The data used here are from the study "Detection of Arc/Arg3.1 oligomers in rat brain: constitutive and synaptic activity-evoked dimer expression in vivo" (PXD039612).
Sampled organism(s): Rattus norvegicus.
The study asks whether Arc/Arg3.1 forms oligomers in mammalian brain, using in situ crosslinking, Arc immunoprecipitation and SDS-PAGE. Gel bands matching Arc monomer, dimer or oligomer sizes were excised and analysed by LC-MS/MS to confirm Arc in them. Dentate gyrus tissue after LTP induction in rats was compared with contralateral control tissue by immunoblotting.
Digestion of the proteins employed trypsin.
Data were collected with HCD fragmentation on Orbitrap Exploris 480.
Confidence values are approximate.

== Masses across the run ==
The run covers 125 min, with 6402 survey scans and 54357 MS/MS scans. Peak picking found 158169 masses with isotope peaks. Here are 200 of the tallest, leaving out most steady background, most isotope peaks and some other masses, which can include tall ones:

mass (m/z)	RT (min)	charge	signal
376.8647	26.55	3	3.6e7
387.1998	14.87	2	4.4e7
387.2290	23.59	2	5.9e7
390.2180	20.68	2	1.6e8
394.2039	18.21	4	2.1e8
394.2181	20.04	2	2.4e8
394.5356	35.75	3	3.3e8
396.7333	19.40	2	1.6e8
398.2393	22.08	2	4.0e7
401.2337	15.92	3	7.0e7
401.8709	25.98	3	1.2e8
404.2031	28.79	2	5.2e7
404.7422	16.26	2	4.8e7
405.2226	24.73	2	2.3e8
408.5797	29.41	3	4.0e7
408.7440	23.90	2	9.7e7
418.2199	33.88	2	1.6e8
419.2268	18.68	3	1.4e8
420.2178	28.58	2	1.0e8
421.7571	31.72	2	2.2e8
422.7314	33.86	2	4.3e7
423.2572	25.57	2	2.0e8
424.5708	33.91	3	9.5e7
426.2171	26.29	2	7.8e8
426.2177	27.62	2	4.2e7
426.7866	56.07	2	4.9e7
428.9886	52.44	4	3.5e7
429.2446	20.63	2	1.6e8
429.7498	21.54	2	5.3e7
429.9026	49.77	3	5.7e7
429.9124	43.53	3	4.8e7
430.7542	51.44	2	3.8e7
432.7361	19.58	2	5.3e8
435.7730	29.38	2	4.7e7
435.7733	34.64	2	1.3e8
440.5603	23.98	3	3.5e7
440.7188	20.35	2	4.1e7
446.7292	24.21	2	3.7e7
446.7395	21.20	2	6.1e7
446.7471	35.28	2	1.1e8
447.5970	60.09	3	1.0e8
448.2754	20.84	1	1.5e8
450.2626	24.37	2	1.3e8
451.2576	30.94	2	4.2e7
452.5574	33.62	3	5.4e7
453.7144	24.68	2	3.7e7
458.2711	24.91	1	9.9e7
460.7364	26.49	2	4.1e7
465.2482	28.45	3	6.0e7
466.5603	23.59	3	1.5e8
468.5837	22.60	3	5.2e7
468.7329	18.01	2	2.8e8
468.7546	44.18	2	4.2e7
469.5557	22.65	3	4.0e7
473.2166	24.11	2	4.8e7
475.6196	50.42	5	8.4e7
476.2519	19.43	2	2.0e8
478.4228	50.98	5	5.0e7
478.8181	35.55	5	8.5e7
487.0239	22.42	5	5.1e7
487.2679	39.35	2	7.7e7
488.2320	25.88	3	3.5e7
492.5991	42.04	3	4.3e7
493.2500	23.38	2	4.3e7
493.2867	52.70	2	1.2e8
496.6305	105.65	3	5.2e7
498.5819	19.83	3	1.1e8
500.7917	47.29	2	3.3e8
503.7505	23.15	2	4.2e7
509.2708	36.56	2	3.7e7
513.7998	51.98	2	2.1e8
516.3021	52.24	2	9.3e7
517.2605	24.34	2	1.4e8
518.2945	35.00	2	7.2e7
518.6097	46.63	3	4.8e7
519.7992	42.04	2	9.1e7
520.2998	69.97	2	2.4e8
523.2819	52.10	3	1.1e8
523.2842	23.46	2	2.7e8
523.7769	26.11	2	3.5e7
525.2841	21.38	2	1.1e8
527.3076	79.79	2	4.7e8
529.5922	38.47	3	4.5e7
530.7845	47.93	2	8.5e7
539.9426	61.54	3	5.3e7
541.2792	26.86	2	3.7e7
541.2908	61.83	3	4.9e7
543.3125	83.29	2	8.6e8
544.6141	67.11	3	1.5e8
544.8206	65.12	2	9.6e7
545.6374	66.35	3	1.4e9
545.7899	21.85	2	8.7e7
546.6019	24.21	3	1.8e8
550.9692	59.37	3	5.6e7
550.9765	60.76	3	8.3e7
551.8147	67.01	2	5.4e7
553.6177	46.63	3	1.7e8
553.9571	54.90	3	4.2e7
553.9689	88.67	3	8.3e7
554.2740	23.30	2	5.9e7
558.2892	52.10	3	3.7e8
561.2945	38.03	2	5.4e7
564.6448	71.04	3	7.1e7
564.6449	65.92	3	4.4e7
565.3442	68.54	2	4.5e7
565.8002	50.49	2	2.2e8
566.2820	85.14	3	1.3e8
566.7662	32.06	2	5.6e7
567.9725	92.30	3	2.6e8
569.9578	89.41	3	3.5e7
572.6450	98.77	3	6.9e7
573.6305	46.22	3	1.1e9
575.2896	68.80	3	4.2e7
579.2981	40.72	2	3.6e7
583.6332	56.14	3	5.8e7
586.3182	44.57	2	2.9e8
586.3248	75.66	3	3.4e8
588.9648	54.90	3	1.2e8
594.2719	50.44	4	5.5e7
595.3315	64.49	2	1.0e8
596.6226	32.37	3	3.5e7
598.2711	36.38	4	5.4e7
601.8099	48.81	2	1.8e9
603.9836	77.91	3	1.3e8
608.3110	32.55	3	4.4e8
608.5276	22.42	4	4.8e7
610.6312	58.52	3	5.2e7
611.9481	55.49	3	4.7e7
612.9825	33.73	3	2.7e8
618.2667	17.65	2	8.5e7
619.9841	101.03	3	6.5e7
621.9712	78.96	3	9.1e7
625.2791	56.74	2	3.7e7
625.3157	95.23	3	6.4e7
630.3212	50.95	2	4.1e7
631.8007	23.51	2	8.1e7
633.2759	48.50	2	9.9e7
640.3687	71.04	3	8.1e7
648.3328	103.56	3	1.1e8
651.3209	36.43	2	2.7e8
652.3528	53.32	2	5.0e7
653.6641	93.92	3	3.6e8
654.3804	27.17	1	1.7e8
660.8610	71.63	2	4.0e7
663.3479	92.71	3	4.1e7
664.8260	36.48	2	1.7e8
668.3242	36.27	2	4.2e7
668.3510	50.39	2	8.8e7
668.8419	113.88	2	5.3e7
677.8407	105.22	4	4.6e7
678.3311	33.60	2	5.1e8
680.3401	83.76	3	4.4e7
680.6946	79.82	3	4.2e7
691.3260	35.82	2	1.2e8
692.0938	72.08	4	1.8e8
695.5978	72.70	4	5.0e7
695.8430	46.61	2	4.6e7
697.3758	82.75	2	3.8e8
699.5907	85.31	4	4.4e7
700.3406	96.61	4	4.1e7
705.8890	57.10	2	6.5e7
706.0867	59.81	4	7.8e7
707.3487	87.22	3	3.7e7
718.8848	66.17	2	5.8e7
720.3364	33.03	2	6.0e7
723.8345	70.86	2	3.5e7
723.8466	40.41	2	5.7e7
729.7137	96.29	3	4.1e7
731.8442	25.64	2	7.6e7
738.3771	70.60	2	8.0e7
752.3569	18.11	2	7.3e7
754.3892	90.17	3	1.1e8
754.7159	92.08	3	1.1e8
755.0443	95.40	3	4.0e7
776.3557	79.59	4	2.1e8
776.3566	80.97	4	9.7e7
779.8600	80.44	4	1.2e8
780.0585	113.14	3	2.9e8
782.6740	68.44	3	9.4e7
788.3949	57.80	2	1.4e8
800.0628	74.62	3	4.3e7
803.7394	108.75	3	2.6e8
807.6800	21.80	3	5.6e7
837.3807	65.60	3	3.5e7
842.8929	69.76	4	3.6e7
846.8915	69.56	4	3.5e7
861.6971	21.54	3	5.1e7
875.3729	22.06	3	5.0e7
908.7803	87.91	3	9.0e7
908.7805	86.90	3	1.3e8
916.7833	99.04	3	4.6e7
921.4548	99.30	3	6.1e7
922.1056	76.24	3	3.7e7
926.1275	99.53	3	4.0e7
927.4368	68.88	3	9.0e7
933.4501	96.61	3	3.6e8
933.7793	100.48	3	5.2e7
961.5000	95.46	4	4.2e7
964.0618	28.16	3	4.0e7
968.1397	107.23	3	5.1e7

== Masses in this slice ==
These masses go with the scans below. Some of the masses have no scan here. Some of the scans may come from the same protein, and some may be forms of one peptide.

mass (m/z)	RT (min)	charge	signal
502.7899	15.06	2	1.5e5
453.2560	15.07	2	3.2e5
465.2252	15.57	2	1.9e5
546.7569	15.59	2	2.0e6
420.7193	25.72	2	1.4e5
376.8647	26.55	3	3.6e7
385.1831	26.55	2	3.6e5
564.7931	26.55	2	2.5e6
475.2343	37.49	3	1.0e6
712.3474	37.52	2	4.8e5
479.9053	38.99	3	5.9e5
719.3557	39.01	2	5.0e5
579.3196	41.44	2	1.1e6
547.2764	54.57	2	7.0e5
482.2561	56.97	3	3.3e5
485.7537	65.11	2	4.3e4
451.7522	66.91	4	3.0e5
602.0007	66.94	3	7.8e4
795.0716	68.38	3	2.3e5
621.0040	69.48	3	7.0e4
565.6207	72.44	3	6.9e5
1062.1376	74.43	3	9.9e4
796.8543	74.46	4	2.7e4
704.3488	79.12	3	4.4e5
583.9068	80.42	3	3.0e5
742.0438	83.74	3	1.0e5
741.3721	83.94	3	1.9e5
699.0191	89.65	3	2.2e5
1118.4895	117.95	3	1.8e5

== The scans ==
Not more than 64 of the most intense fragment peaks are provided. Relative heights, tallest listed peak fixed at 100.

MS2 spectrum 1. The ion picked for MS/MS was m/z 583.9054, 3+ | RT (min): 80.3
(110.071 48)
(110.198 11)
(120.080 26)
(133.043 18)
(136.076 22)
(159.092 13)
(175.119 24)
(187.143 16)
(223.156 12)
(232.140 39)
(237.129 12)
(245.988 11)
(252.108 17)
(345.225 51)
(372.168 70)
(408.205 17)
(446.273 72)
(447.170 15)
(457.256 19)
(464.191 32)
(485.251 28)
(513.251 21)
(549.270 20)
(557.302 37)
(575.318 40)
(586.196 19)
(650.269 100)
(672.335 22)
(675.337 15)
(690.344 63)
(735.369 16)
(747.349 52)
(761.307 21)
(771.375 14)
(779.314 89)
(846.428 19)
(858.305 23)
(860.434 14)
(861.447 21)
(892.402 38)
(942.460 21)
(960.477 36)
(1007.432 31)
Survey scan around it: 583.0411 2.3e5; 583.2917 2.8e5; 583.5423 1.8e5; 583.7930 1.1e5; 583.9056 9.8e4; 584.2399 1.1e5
Interpretation: NASC(cam)YFDIEWC(cam)ER [very high, 99%]
Fragment ions: 120.080: imm F | 133.043: imm C(cam) | 136.076: imm Y | 159.092: imm W | 175.119: y1 | 447.170: y3-NH3 | 464.191: y3 | 586.196: int C(cam)YFD | 650.269: y4 | 761.307: y5-H2O | 779.314: y5 | 858.305: b7 | 892.402: y6 | 1007.432: y7
Probable co-eluting peptide: YAHLFDLC(cam)LVHNGVDETLGR/4 at m/z 583.04, with 232.140: y2 | 345.225: y3 | 372.168: b3 | 446.273: y4 | 485.251: b4 | 575.318: y5 | 690.344: y6 | 747.349: b6 | 846.428: y8 | 860.434: b7 | 960.477: y9

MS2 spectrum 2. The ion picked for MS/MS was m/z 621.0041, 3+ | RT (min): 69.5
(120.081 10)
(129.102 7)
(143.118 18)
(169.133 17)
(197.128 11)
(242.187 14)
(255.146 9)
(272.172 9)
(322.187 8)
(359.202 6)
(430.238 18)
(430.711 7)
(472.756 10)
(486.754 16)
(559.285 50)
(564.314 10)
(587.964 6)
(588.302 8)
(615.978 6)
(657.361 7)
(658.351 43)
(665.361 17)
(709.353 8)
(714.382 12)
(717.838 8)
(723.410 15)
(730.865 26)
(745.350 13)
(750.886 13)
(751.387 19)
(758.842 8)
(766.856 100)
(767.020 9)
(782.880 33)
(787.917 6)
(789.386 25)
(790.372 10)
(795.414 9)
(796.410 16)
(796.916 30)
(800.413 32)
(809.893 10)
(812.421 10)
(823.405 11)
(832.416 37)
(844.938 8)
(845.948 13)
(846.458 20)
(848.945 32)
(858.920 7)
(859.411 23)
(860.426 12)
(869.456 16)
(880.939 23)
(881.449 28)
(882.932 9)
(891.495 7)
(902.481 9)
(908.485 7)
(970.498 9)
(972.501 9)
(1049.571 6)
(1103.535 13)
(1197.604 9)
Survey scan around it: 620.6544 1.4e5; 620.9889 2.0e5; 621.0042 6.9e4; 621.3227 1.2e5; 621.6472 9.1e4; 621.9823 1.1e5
Interpretation: (cam)-LVARPEPATGFTLEFR [high, 85%]
Fragment ions: 120.081: imm F | 143.118: a1 | 242.187: a2 | 322.187: y2 | 564.314: y4 | 665.361: y5 | 723.410: b6 | 796.410: y14 2+ | 796.916: y14 2+ isotope | 812.421: y6 | 845.948: y15 2+ | 869.456: y7 | 891.495: b8 | 970.498: y8 | 1049.571: b10

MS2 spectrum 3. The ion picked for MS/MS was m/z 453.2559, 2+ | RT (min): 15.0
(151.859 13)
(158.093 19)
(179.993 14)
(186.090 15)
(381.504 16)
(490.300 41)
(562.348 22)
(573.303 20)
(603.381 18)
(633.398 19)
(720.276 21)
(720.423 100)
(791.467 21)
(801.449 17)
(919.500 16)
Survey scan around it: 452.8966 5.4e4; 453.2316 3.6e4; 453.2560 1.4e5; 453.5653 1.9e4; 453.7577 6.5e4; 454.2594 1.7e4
Interpretation: NASASSLKK [very high, 99%]
Fragment ions: 158.093: a2 | 186.090: b2 | 562.348: y5 | 633.398: y6 | 720.423: y7 | 791.467: y8

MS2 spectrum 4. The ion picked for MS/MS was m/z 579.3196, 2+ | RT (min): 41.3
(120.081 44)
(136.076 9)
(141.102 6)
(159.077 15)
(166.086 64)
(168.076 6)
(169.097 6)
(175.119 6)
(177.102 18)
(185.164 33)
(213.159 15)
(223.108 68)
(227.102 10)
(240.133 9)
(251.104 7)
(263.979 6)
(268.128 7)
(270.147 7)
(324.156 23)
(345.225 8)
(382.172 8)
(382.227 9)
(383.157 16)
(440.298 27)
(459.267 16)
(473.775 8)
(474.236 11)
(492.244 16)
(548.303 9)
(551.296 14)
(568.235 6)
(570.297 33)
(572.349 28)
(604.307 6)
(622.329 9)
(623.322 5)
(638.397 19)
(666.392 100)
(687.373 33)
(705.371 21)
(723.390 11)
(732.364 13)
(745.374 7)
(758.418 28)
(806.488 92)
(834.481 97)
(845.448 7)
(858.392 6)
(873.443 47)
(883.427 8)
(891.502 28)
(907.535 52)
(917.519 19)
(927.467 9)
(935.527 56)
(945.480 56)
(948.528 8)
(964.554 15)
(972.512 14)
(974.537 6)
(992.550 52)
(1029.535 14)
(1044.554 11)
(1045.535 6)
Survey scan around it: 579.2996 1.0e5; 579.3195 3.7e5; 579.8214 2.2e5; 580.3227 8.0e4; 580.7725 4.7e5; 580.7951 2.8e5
Interpretation: LVARPEPATGF [very high, 99%]
Fragment ions: 120.081: imm F | 141.102: int PA-CO | 159.077: int TG | 166.086: y1 | 169.097: int PA | 185.164: a2 | 213.159: b2 | 223.108: y2 | 227.102: int PE | 270.147: int PAT | 324.156: y3 | 382.227: b7 2+ | 440.298: b4 | 459.267: b9-H2O 2+ | 474.236: y5-H2O | 492.244: y5 | 638.397: a6 | 666.392: b6 | 806.488: a8 | 834.481: b8 | 907.535: a9 | 917.519: b9-H2O | 927.467: y9-H2O | 935.527: b9 | 945.480: y9 | 964.554: a10 | 974.537: b10-H2O | 992.550: b10 | 1044.554: y10

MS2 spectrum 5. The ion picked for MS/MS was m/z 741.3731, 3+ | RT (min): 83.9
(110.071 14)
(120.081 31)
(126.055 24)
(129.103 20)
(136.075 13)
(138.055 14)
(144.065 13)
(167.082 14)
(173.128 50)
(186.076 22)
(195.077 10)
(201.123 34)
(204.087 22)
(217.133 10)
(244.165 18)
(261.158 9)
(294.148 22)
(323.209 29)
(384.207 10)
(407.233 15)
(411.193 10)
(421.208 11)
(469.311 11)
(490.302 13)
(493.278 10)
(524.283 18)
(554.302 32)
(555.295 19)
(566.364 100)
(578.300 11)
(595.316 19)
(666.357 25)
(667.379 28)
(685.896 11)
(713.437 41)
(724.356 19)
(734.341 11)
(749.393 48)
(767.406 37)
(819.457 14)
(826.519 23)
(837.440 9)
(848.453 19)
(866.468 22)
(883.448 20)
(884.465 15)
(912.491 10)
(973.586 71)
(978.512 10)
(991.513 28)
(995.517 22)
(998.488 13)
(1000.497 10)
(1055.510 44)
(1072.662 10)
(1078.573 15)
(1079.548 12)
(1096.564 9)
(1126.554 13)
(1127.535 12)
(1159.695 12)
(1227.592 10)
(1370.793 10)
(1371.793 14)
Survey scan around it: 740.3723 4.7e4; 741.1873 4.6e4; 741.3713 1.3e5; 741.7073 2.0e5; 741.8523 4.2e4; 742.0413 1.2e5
Interpretation: KN(-nh3)GQLAATVETAGDSELFLM(ox)K [low, 50%]; alternatively KNGQ(-nh3)LAATVETAGDSELFLM(ox)K [very low, 25%]
Localization is not certain.
Fragment ions under the best match: 120.081: imm F | 129.103: y1-H2O | 294.148: y2 | 384.207: b8 2+ | 407.233: y3 | 490.302: y4-CH4SO | 524.283: b5 | 554.302: y4 | 578.300: b6-NH3 | 595.316: b6 | 666.357: b7 | 667.379: y5 | 749.393: b8-H2O | 767.406: b8 | 819.457: y7-CH4SO | 866.468: b9 | 991.513: y9-CH4SO | 995.517: b10 | 998.488: y8 | 1055.510: y9 | 1079.548: b11-NH3 | 1096.564: b11 | 1126.554: y10 | 1227.592: y11

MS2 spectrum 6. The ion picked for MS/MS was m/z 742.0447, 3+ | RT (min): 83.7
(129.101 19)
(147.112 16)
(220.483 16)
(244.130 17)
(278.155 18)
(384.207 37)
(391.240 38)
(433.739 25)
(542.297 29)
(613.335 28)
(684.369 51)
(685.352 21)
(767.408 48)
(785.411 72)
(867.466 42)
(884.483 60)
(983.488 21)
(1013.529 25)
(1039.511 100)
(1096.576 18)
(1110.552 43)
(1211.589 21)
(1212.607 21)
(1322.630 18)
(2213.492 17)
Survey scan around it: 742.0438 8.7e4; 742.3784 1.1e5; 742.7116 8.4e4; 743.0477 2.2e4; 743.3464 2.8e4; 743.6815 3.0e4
Interpretation: KN(deam)GQLAATVETAGDSELFLMK [very high, 98%]
Fragment ions: 129.101: y1-H2O | 147.112: y1 | 244.130: b2 | 278.155: y2 | 384.207: b8-H2O 2+ | 391.240: y3 | 433.739: b9-H2O 2+ | 542.297: b5 | 613.335: b6 | 684.369: b7 | 767.408: b8-H2O | 785.411: b8 | 867.466: y7 | 884.483: b9 | 1013.529: b10 | 1039.511: y9 | 1096.576: b11-H2O | 1110.552: y10 | 1211.589: y11 | 1322.630: y12-H2O

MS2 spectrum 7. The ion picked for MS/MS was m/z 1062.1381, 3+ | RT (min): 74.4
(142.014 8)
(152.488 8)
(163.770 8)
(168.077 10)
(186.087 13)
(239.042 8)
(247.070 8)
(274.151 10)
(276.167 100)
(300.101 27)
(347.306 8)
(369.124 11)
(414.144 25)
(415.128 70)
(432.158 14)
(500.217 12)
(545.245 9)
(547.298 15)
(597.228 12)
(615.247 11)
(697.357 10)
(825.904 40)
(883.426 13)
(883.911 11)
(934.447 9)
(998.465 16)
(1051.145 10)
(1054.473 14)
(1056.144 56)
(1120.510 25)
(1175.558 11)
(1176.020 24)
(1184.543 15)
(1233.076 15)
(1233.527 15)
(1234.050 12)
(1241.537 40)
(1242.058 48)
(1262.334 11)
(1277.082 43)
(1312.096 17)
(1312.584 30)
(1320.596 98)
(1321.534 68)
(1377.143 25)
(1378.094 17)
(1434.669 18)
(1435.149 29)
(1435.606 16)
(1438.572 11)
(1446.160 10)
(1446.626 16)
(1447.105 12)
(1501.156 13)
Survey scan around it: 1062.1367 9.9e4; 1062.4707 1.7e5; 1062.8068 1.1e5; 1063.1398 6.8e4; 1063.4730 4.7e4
Interpretation: QGMDLSANQDEETDQETFQLEIDRDTR [very high, 99%]
Fragment ions: 168.077: b2-H2O | 186.087: b2 | 274.151: y4 2+ | 276.167: y2 | 300.101: b3-NH3 | 414.144: b4-H2O | 415.128: b4-NH3 | 432.158: b4 | 545.245: b5 | 547.298: y4 | 615.247: b6-NH3 | 697.357: y11 2+ | 825.904: y13 2+ | 883.426: y14 2+ | 998.465: y16 2+ | 1054.473: y17-NH3 2+ | 1056.144: precursor-H2O 3+ | 1120.510: y18 2+ | 1176.020: y19-NH3 2+ | 1184.543: y19 2+ | 1241.537: y20 2+ | 1277.082: y21 2+ | 1312.096: y22-NH3 2+ | 1320.596: y22 2+ | 1377.143: y23 2+ | 1434.669: y24 2+ | 1446.626: b25-NH3 2+

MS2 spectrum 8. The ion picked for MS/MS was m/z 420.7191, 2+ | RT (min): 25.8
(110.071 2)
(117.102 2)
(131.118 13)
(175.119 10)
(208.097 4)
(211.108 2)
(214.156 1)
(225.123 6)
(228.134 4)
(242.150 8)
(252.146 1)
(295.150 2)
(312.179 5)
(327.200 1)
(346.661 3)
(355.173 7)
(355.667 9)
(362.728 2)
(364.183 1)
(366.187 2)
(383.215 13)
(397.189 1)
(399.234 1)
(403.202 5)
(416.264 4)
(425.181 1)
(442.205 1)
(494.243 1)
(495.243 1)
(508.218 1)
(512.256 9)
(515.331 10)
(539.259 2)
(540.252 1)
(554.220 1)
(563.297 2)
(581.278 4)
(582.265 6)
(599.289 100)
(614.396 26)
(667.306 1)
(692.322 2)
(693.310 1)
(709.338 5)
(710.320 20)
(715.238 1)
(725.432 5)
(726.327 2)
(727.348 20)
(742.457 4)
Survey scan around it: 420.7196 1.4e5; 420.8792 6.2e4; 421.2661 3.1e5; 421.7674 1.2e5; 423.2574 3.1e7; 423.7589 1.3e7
Interpretation: LQSEAHR [very high, 99%]
Fragment ions: 110.071: imm H | 175.119: y1 | 214.156: a2 | 225.123: b2-NH3 | 242.150: b2 | 295.150: y2-NH3 | 312.179: y2 | 355.173: y6-H2O 2+ | 355.667: y6-NH3 2+ | 366.187: y3-NH3 | 383.215: y3 | 494.243: y4-H2O | 512.256: y4 | 581.278: y5-H2O | 582.265: y5-NH3 | 599.289: y5 | 709.338: y6-H2O | 710.320: y6-NH3 | 727.348: y6

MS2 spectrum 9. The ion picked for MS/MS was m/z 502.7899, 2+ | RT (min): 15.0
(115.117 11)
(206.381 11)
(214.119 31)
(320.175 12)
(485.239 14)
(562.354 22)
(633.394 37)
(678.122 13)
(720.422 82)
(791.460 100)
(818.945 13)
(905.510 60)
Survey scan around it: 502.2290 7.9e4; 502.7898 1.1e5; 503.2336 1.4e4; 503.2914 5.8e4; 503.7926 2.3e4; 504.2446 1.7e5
Relative to scan 3, the neutral mass is about 99.07 Da heavier. The two peak together, so the shorter may have broken off the longer in the ion source. Recurring here: that scan's y5, y6, y7 and y8.
Interpretation: VNASASSLKK [very high, 99%]
Fragment ions: 214.119: b2 | 562.354: y5 | 633.394: y6 | 720.422: y7 | 791.460: y8 | 905.510: y9

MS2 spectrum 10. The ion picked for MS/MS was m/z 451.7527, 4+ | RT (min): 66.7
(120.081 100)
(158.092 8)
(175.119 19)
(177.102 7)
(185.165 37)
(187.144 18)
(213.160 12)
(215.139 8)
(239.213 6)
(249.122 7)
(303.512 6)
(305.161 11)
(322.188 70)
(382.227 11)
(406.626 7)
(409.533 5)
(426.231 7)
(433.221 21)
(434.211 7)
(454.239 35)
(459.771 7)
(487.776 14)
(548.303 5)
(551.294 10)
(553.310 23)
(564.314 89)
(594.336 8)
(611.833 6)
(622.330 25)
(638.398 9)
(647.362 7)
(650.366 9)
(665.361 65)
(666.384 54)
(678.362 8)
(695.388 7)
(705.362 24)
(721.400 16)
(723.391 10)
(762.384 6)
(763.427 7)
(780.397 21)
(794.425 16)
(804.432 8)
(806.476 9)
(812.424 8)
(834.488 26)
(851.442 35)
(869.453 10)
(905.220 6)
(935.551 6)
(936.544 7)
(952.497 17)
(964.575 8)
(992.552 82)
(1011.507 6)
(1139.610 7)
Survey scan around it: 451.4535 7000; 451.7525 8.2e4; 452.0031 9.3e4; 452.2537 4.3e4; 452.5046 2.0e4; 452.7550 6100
Against scan 2, this peptide measures about 57.01 Da lighter. Shared peaks include scan 2's y2, y4, y5, y6 and y7. Shifted by that mass: that scan's b8 to 834.488, b10 to 992.552.
Interpretation: LVARPEPATGFTLEFR [high, 90%]
Fragment ions: 120.081: imm F | 158.092: y1-NH3 | 175.119: y1 | 185.165: a2 | 187.144: int TL-CO | 213.160: b2 | 215.139: int TL | 249.122: int FT | 305.161: y2-NH3 | 322.188: y2 | 382.227: b7 2+ | 433.221: y3-H2O | 454.239: int ARPE | 487.776: b10-H2O 2+ | 564.314: y4 | 611.833: b12-H2O 2+ | 665.361: y5 | 794.425: y6-H2O | 812.424: y6 | 834.488: b8 | 851.442: y7-H2O | 869.453: y7 | 952.497: y8-H2O | 992.552: b10 | 1139.610: b11

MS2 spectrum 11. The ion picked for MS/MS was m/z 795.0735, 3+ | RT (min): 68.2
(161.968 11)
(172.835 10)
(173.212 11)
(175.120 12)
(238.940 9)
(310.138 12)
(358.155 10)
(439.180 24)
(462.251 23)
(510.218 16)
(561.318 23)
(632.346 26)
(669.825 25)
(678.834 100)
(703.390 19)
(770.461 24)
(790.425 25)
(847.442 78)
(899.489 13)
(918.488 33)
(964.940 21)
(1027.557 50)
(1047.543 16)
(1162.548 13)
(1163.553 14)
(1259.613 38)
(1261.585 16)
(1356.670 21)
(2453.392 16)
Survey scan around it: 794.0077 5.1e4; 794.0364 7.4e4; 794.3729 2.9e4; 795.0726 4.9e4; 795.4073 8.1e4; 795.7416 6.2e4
Interpretation: KQIWTLEQPPDEAGSAAVC(pam)LR [moderate, 75%]
Fragment ions: 175.120: y1 | 310.138: int PPD | 439.180: int PPDE | 462.251: y3 | 510.218: int PPDEA | 561.318: y4 | 632.346: y5 | 669.825: y13-H2O 2+ | 678.834: y13 2+ | 703.390: y6 | 770.461: b6 | 790.425: y7 | 847.442: y8 | 899.489: b7 | 918.488: y9 | 1027.557: b8 | 1047.543: y10 | 1162.548: y11 | 1163.553: y11 isotope | 1259.613: y12 | 1356.670: y13

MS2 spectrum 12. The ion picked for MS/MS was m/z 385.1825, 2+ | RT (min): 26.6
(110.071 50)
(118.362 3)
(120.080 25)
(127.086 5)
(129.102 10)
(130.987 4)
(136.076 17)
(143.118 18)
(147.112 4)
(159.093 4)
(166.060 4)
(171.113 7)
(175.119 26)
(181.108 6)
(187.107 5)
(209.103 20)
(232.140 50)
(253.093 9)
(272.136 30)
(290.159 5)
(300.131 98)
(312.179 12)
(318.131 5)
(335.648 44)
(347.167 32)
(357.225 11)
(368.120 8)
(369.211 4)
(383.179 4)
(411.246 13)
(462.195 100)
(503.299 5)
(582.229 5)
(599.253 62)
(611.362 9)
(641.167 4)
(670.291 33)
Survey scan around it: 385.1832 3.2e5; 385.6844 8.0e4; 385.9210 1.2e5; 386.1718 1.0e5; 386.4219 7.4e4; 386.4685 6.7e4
Interpretation: VAHDDGR [very high, 99%]
Fragment ions: 110.071: imm H | 143.118: a2 | 171.113: b2 | 175.119: y1 | 181.108: int AH-CO | 209.103: int AH | 232.140: y2 | 253.093: int HD | 290.159: b3-H2O | 300.131: y5 2+ | 335.648: y6 2+ | 347.167: y3 | 368.120: int HDD | 462.195: y4 | 582.229: y5-NH3 | 599.253: y5 | 670.291: y6

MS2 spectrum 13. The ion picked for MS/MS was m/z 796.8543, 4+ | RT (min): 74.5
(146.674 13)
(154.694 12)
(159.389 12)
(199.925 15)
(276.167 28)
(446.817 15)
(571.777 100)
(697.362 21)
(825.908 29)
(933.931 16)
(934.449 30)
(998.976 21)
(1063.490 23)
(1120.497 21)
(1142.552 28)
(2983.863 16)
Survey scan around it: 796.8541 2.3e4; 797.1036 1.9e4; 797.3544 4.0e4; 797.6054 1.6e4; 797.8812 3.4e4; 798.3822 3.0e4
The same neutral mass as scan 7, at another charge and at about the same time. The peaks in common include that scan's y2, y11 2+, y13 2+ and y18 2+.
Interpretation: QGMDLSANQDEETDQETFQLEIDRDTR [low, 60%]
Fragment ions: 276.167: y2 | 697.362: y11 2+ | 825.908: y13 2+ | 933.931: y15 2+ | 1120.497: y18 2+

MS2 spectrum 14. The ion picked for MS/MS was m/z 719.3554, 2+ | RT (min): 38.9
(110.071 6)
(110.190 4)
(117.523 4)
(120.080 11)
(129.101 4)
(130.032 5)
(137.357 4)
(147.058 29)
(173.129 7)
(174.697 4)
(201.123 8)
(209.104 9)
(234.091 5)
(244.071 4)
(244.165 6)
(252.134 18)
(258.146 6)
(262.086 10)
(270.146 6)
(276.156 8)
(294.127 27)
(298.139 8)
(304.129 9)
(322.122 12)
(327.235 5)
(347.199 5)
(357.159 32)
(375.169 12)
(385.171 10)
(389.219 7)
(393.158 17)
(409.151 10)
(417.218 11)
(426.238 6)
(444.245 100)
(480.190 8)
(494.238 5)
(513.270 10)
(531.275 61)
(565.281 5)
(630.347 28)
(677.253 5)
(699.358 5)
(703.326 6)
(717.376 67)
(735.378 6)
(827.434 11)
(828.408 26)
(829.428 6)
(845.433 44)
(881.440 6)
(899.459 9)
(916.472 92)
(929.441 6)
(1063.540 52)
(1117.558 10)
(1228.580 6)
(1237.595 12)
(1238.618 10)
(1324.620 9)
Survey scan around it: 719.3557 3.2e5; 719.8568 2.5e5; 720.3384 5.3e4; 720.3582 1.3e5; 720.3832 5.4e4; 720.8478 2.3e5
Interpretation: LSC(pam)FAQSVSPAEK [high, 90%]
Fragment ions: 120.080: imm F | 129.101: y1-H2O | 173.129: a2 | 201.123: b2 | 234.091: int SC(pam)-CO | 258.146: y2-H2O | 262.086: int SC(pam) | 276.156: y2 | 294.127: int C(pam)F-CO | 298.139: int PAE | 322.122: int C(pam)F | 357.159: b3-H2O | 375.169: b3 | 385.171: int SPAE | 393.158: int C(pam)FA | 409.151: int SC(pam)F | 426.238: y4-H2O | 444.245: y4 | 480.190: int SC(pam)FA | 513.270: y5-H2O | 531.275: y5 | 630.347: y6 | 699.358: y7-H2O | 703.326: b6-H2O | 717.376: y7 | 827.434: y8-H2O | 828.408: y8-NH3 | 845.433: y8 | 916.472: y9 | 1063.540: y10 | 1237.595: y11 | 1324.620: y12

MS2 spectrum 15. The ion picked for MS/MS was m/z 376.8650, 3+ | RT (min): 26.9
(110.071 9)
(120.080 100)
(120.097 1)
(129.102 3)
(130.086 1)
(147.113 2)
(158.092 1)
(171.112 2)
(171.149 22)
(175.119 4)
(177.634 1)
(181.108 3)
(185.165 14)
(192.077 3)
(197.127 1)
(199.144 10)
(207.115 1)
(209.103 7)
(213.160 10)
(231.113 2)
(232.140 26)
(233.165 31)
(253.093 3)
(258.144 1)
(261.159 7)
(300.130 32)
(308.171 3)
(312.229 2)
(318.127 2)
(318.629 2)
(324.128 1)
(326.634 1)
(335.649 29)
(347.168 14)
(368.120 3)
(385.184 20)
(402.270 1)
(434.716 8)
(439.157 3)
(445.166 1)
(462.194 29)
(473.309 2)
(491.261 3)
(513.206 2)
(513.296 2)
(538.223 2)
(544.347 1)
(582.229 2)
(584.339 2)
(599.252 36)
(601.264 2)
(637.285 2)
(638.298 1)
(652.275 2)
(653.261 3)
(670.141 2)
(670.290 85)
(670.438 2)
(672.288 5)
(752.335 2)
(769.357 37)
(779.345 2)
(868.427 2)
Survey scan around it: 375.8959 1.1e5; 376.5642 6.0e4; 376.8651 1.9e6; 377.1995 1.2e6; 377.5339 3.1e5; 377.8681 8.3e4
Relative to scan 12, the neutral mass is about 359.22 Da heavier. The two peak together, so the shorter may have broken off the longer in the ion source. Shared peaks include that scan's y1, y2, y3, y4, y5, y5 2+, y6 and y6 2+.
Interpretation: FLVVAHDDGR [very high, 99%]
Fragment ions: 110.071: imm H | 120.080: imm F | 158.092: y1-NH3 | 171.112: int VA | 171.149: int VV-CO | 175.119: y1 | 181.108: int AH-CO | 185.165: int LV-CO | 199.144: int VV | 209.103: int AH | 213.160: int LV | 232.140: y2 | 233.165: a2 | 253.093: int HD | 261.159: b2 | 300.130: y5 2+ | 308.171: int VAH | 312.229: int LVV | 324.128: int AHD | 335.649: y6 2+ | 347.168: y3 | 368.120: int HDD | 385.184: y7 2+ | 434.716: y8 2+ | 439.157: int AHDD | 445.166: y4-NH3 | 462.194: y4 | 491.261: y9 2+ | 582.229: y5-NH3 | 599.252: y5 | 652.275: y6-H2O | 653.261: y6-NH3 | 670.290: y6 | 752.335: y7-NH3 | 769.357: y7 | 868.427: y8
Probable co-eluting peptide: KLEAAAAALAAK/3 at m/z 376.57, with 147.113: y1 | 402.270: y4 | 473.309: y5 | 544.347: y6 | 584.339: b6

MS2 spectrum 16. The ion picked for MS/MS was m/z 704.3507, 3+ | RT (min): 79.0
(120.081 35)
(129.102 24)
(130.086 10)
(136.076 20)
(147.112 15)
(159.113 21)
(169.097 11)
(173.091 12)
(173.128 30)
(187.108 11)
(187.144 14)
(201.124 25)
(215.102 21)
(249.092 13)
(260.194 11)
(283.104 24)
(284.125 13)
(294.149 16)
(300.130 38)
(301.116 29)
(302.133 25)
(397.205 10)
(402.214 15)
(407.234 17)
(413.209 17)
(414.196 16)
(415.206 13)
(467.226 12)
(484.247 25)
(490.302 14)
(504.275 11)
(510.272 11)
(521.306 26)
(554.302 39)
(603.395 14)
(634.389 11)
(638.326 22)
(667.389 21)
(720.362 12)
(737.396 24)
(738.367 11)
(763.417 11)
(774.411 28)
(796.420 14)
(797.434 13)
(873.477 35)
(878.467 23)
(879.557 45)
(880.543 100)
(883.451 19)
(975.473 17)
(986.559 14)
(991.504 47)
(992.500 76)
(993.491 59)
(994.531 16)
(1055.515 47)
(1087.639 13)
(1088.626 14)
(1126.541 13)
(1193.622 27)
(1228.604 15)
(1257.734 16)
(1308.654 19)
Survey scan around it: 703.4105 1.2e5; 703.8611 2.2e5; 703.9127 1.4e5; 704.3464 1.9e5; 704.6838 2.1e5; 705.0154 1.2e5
Interpretation: NGQLAATVETAGDSELFLM(ox)K [very high, 99%]
Fragment ions: 120.081: imm F | 129.102: y1-H2O | 130.086: y1-NH3 | 147.112: y1 | 283.104: b3-NH3 | 294.149: y2 | 300.130: b3 | 407.234: y3 | 413.209: b4 | 467.226: b5-NH3 | 484.247: b5 | 490.302: y4-CH4SO | 554.302: y4 | 638.326: b7-H2O | 667.389: y5 | 737.396: b8-H2O | 738.367: b8-NH3 | 796.420: y6 | 883.451: y7 | 991.504: y9-CH4SO | 1055.515: y9 | 1126.541: y10 | 1228.604: b13
Probable co-eluting peptide: VDSLNDEINFLK/2 at m/z 703.86, with 215.102: b2 | 260.194: y2 | 302.133: b3 | 521.306: y4 | 634.389: y5 | 992.500: y8

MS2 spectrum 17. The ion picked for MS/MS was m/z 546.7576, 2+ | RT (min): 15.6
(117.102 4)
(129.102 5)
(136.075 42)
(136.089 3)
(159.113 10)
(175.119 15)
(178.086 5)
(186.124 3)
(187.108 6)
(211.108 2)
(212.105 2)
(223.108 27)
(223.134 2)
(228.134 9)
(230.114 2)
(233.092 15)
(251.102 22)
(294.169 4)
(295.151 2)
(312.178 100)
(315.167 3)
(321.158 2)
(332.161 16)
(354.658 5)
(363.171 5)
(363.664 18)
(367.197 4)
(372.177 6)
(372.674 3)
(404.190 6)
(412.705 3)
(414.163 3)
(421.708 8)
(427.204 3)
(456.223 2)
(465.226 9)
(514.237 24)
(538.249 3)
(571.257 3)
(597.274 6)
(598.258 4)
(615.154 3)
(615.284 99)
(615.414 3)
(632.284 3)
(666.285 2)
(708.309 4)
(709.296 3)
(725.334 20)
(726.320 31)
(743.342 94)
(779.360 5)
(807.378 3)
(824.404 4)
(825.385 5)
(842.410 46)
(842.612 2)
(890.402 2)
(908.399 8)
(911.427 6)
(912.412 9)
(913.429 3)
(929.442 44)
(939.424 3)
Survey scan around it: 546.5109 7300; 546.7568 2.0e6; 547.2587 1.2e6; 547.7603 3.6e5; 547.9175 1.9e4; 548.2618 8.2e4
Interpretation: YSVQTSDHR [very high, 99%]
Fragment ions: 136.075: imm Y | 159.113: int SV-CO | 175.119: y1 | 187.108: int SV | 212.105: int QT-H2O | 223.108: a2 | 228.134: int VQ | 230.114: int QT | 233.092: b2-H2O | 251.102: b2 | 294.169: y2-H2O | 295.151: y2-NH3 | 312.178: y2 | 315.167: int SVQ | 332.161: b3-H2O | 363.171: y6-H2O 2+ | 363.664: y6-NH3 2+ | 372.177: y6 2+ | 412.705: y7-H2O 2+ | 421.708: y7 2+ | 427.204: y3 | 456.223: y8-H2O 2+ | 465.226: y8 2+ | 514.237: y4 | 597.274: y5-H2O | 598.258: y5-NH3 | 615.284: y5 | 725.334: y6-H2O | 726.320: y6-NH3 | 743.342: y6 | 824.404: y7-H2O | 825.385: y7-NH3 | 842.410: y7 | 911.427: y8-H2O | 912.412: y8-NH3 | 929.442: y8

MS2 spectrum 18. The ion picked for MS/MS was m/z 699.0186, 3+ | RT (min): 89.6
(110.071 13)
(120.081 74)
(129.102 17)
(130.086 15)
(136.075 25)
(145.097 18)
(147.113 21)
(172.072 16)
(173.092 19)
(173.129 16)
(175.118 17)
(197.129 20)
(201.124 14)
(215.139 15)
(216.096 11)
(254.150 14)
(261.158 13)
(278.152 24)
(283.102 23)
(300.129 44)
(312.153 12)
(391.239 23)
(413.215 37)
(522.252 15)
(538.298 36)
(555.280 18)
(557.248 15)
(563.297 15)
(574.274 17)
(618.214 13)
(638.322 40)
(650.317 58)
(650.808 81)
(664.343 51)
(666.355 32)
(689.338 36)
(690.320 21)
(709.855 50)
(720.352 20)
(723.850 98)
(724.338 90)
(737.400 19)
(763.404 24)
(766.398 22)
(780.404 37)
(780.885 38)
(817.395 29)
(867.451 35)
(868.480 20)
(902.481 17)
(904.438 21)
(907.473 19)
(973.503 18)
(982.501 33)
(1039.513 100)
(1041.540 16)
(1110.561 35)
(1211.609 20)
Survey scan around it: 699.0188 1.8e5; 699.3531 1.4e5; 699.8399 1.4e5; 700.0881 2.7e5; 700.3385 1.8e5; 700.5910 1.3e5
Compared with scan 16, the neutral mass is about 16.00 Da lighter. Shared peaks include that scan's b3, b4 and y1. Moved by the same mass: that scan's y2 to 278.152, y3 to 391.239, y4 to 538.298, y7 to 867.451, y9 to 1039.513.
Interpretation: NGQLAATVETAGDSELFLMK [very high, 99%]
Fragment ions: 120.081: imm F | 129.102: y1-H2O | 130.086: y1-NH3 | 147.113: y1 | 172.072: b2 | 278.152: y2 | 283.102: b3-NH3 | 300.129: b3 | 391.239: y3 | 413.215: b4 | 538.298: y4 | 555.280: b6 | 638.322: b7-H2O | 720.352: y13 2+ | 737.400: b8-H2O | 763.404: y6-NH3 | 867.451: y7 | 982.501: y8 | 1039.513: y9 | 1110.561: y10 | 1211.609: y11

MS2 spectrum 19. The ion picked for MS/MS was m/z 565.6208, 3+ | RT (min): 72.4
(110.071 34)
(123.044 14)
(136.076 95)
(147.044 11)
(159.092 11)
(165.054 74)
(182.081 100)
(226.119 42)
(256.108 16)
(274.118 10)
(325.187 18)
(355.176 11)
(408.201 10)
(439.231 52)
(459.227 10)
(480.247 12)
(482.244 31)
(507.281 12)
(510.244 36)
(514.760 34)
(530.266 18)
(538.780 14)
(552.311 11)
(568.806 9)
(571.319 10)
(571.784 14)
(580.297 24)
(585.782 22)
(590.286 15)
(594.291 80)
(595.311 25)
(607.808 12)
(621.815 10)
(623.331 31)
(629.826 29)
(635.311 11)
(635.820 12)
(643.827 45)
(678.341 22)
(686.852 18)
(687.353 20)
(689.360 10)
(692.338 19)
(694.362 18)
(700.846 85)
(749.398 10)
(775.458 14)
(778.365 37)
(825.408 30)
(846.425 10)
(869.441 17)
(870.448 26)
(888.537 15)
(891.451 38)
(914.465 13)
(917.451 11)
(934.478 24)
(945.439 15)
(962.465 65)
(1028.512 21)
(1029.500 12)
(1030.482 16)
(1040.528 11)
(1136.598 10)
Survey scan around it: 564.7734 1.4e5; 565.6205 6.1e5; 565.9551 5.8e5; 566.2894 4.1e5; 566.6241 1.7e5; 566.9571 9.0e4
Interpretation: WSVHIAMHPQVNIY [very high, 99%]
Fragment ions: 110.071: imm H | 136.076: imm Y | 159.092: imm W | 182.081: y1 | 226.119: int PQ | 256.108: b2-H2O | 274.118: b2 | 325.187: int PQV | 355.176: b3-H2O | 439.231: int PQVN | 510.244: b4 | 530.266: b9 2+ | 552.311: int PQVNI | 585.782: b10-NH3 2+ | 594.291: b10 2+ | 623.331: b5 | 635.311: b11-NH3 2+ | 643.827: b11 2+ | 692.338: b12-NH3 2+ | 694.362: b6 | 700.846: b12 2+ | 825.408: b7 | 870.448: y7 | 962.465: b8

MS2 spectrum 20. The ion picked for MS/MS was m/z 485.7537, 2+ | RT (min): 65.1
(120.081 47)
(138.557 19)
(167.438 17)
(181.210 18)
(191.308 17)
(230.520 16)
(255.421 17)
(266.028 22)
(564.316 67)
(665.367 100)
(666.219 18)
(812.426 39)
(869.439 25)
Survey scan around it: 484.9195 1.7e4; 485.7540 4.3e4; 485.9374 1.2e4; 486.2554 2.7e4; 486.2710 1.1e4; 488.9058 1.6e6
Relative to scan 10, this peptide measures about 833.49 Da lighter. Shared peaks include scan 10's y4, y5, y6 and y7.
Interpretation: TGFTLEFR [very high, 99%]
Fragment ions: 120.081: imm F | 564.316: y4 | 665.367: y5 | 812.426: y6 | 869.439: y7

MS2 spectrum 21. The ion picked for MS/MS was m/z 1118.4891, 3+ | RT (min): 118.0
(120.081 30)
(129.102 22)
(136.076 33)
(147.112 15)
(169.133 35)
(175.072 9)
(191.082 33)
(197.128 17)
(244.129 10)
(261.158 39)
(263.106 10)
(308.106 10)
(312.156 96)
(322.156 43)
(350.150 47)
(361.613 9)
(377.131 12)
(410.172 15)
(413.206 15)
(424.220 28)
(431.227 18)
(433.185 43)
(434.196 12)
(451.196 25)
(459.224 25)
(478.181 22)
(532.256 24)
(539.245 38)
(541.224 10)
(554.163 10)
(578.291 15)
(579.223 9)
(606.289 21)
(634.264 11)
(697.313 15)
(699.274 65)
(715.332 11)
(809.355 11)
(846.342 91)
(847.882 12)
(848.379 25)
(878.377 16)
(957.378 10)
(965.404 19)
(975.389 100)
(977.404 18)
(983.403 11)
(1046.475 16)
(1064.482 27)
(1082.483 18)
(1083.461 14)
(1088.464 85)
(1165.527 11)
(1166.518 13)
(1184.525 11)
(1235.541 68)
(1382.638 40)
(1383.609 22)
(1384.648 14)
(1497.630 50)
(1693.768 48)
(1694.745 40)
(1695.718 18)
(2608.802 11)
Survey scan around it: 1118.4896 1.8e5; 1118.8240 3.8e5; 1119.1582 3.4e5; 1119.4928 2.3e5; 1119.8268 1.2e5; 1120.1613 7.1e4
Interpretation: YWTVGSDSSVTSSSDTPVDFFLEFC(cam)DYNK [very high, 99%]
Fragment ions: 120.081: imm F | 129.102: y1-H2O | 136.076: imm Y | 147.112: y1 | 169.133: int PV-CO | 175.072: int SS | 197.128: int PV | 244.129: y2-NH3 | 261.158: y2 | 308.106: int FC(cam) | 312.156: int PVD | 322.156: a2 | 350.150: b2 | 377.131: int SDSS | 410.172: int DFF | 413.206: int DTPV | 424.220: y3 | 433.185: b3-H2O | 451.196: b3 | 459.224: int PVDF | 532.256: b4-H2O | 539.245: y4 | 606.289: int PVDFF | 699.274: y5 | 809.355: b7 | 846.342: y6 | 878.377: b8-H2O | 957.378: y7-H2O | 965.404: b9-H2O | 975.389: y7 | 983.403: b9 | 1064.482: b10-H2O | 1082.483: b10 | 1088.464: y8 | 1165.527: b11-H2O | 1235.541: y9 | 1497.630: y11 | 1693.768: y13

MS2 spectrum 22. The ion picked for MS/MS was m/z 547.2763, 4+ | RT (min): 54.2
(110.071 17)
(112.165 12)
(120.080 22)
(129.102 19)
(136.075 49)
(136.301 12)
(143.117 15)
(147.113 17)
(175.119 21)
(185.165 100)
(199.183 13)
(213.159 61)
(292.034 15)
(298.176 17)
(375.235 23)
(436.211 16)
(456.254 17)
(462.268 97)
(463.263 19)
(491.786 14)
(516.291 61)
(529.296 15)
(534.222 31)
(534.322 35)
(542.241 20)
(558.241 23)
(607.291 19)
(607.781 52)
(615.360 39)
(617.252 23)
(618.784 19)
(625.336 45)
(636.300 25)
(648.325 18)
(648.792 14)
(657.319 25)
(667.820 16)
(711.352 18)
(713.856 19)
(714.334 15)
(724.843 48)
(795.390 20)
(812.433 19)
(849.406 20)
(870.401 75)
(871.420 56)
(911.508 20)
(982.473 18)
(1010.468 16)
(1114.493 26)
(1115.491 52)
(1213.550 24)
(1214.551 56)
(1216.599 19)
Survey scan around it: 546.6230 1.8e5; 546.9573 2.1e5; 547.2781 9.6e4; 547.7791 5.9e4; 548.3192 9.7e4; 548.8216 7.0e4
Interpretation: W(diox)SVHIAM(ox)HPQVNIYSVTR [very low, 35%]
Fragment ions: 110.071: imm H | 136.075: imm Y | 175.119: y1 | 375.235: y3 | 462.268: y4 | 542.241: b4 | 625.336: y5 | 667.820: b11 2+ | 724.843: b12 2+ | 1010.468: b8

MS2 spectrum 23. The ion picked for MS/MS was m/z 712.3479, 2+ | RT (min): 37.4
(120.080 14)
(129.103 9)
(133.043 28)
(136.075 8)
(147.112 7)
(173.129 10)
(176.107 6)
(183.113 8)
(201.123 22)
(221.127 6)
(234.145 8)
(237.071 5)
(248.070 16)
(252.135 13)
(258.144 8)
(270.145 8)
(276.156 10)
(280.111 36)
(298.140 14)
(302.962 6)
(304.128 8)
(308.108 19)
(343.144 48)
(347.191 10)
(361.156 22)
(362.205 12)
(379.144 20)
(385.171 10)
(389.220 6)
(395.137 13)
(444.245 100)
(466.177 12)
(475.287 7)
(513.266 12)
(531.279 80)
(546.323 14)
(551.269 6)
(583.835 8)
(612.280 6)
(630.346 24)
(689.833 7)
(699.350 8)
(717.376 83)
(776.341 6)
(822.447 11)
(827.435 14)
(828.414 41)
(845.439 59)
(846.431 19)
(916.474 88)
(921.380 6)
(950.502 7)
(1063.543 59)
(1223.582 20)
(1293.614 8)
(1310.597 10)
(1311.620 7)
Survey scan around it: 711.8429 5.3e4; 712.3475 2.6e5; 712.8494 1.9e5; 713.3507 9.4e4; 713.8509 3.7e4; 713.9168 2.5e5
Against scan 14, the neutral mass is about 14.02 Da lighter. Recurring here: that scan's y2, y4, y5, y6, y7, y8, y9 and y10. Shifted by that mass: scan 14's b3 to 361.156, y11 to 1223.582, y12 to 1310.597.
Interpretation: LSC(cam)FAQSVSPAEK [very high, 99%]
Fragment ions: 120.080: imm F | 129.103: y1-H2O | 133.043: imm C(cam) | 147.112: y1 | 173.129: a2 | 183.113: b2-H2O | 201.123: b2 | 248.070: int SC(cam) | 258.144: y2-H2O | 276.156: y2 | 280.111: int C(cam)F-CO | 298.140: int PAE | 308.108: int C(cam)F | 343.144: b3-H2O | 347.191: y3 | 361.156: b3 | 379.144: int C(cam)FA | 385.171: int SPAE | 395.137: int SC(cam)F | 444.245: y4 | 466.177: int SC(cam)FA | 513.266: y5-H2O | 531.279: y5 | 612.280: y11 2+ | 630.346: y6 | 717.376: y7 | 776.341: b7-H2O | 827.435: y8-H2O | 828.414: y8-NH3 | 845.439: y8 | 916.474: y9 | 1063.543: y10 | 1223.582: y11 | 1310.597: y12

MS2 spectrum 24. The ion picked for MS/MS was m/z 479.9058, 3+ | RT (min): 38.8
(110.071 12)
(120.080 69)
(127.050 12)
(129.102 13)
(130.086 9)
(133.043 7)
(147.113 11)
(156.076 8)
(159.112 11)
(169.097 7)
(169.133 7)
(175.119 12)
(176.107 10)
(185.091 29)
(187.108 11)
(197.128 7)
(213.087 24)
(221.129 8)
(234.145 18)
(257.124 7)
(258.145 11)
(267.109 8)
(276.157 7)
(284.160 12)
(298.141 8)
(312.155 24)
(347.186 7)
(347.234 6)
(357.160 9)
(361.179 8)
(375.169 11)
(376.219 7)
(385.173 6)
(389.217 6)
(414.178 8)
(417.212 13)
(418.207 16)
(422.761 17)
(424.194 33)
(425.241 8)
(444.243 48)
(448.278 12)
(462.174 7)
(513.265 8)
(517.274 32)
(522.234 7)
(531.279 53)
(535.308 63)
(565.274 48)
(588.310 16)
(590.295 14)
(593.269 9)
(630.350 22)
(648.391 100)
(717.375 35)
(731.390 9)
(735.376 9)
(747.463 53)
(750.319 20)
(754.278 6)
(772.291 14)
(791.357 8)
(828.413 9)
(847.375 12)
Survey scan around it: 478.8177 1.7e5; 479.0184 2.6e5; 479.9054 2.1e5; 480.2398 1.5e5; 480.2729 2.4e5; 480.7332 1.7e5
The same neutral mass as scan 14, in a different charge state and at about the same time. The peaks in common include scan 14's b3, y2, y4, y5, y6 and y7.
Interpretation: LSC(pam)FAQSVSPAEK [moderate, 70%]
Fragment ions: 120.080: imm F | 129.102: y1-H2O | 130.086: y1-NH3 | 147.113: y1 | 258.145: y2-H2O | 276.157: y2 | 284.160: int VSP | 298.141: int PAE | 347.186: y3 | 357.160: b3-H2O | 375.169: b3 | 385.173: int SPAE | 444.243: y4 | 513.265: y5-H2O | 522.234: b4 | 531.279: y5 | 593.269: b5 | 630.350: y6 | 717.375: y7 | 828.413: y8-NH3

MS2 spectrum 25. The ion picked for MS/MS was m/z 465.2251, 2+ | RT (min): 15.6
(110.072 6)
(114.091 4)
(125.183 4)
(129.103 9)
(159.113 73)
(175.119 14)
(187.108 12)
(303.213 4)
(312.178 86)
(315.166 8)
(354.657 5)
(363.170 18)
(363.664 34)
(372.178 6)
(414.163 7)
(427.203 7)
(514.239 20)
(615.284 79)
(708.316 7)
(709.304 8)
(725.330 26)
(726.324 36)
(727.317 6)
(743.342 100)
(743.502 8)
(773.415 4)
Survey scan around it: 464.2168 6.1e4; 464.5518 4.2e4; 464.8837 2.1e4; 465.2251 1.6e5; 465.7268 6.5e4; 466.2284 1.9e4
Relative to scan 17, the neutral mass is about 163.07 Da lighter. The two peak together, so the shorter may have broken off the longer in the ion source. Shared peaks include that scan's y1, y2, y3, y4, y5, y6 and y6 2+.
Interpretation: SVQTSDHR [very high, 99%]
Fragment ions: 110.072: imm H | 159.113: a2 | 175.119: y1 | 187.108: b2 | 312.178: y2 | 315.166: b3 | 363.170: y6-H2O 2+ | 363.664: y6-NH3 2+ | 372.178: y6 2+ | 427.203: y3 | 514.239: y4 | 615.284: y5 | 725.330: y6-H2O | 726.324: y6-NH3 | 743.342: y6

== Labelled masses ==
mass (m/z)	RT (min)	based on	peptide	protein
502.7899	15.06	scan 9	VNASASSLKK	Fscn1
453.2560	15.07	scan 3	NASASSLKK	Fscn1
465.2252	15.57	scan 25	SVQTSDHR	Fscn1
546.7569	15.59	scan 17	YSVQTSDHR	Fscn1
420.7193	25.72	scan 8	LQSEAHR	Fscn1
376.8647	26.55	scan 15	FLVVAHDDGR	Fscn1
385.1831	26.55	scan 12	VAHDDGR	Fscn1
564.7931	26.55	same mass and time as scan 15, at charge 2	FLVVAHDDGR	Fscn1
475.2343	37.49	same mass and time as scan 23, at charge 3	LSC(cam)FAQSVSPAEK	Fscn1
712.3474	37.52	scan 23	LSC(cam)FAQSVSPAEK	Fscn1
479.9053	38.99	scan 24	LSC(pam)FAQSVSPAEK (uncertain)	Fscn1, if the peptide is right
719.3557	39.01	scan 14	LSC(pam)FAQSVSPAEK	Fscn1
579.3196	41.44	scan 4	LVARPEPATGF	Fscn1
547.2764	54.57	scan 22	W(diox)SVHIAM(ox)HPQVNIYSVTR (only a guess)	Fscn1, if the peptide is right
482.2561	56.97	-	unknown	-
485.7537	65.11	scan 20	TGFTLEFR	Fscn1
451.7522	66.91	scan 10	LVARPEPATGFTLEFR	Fscn1
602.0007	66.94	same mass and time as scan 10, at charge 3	LVARPEPATGFTLEFR	Fscn1
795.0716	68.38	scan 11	KQIWTLEQPPDEAGSAAVC(pam)LR (uncertain)	Fscn1, if the peptide is right
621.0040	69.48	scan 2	(cam)-LVARPEPATGFTLEFR	Fscn1
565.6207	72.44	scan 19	WSVHIAMHPQVNIY	Fscn1
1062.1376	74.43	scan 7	QGMDLSANQDEETDQETFQLEIDRDTR	Fscn1
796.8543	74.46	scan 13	QGMDLSANQDEETDQETFQLEIDRDTR (uncertain)	Fscn1, if the peptide is right
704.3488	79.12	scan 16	NGQLAATVETAGDSELFLM(ox)K	Fscn1
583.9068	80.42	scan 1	NASC(cam)YFDIEWC(cam)ER	Fscn1
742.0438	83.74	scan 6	KN(deam)GQLAATVETAGDSELFLMK	Fscn1
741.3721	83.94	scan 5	KN(-nh3)GQLAATVETAGDSELFLM(ox)K (only a guess)	Fscn1, if the peptide is right
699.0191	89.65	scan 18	NGQLAATVETAGDSELFLMK	Fscn1
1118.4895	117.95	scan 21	YWTVGSDSSVTSSSDTPVDFFLEFC(cam)DYNK	Fscn1

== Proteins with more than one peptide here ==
- Scans 1, 2, 3, 4, 6, 7, 8, 9, 10, 12, 14, 15, 16, 17, 18, 19, 20, 21, 23 and 25: 17 peptides of Fascin (Fscn1, P85845). These scans cover residues 33-42, 91-100, 103-109, 119-145, 186-194, 202-217, 277-303, 331-343, 359-379 and 432-460 of its 493 residues. Scans 5, 11, 13, 22 and 24 may belong here too.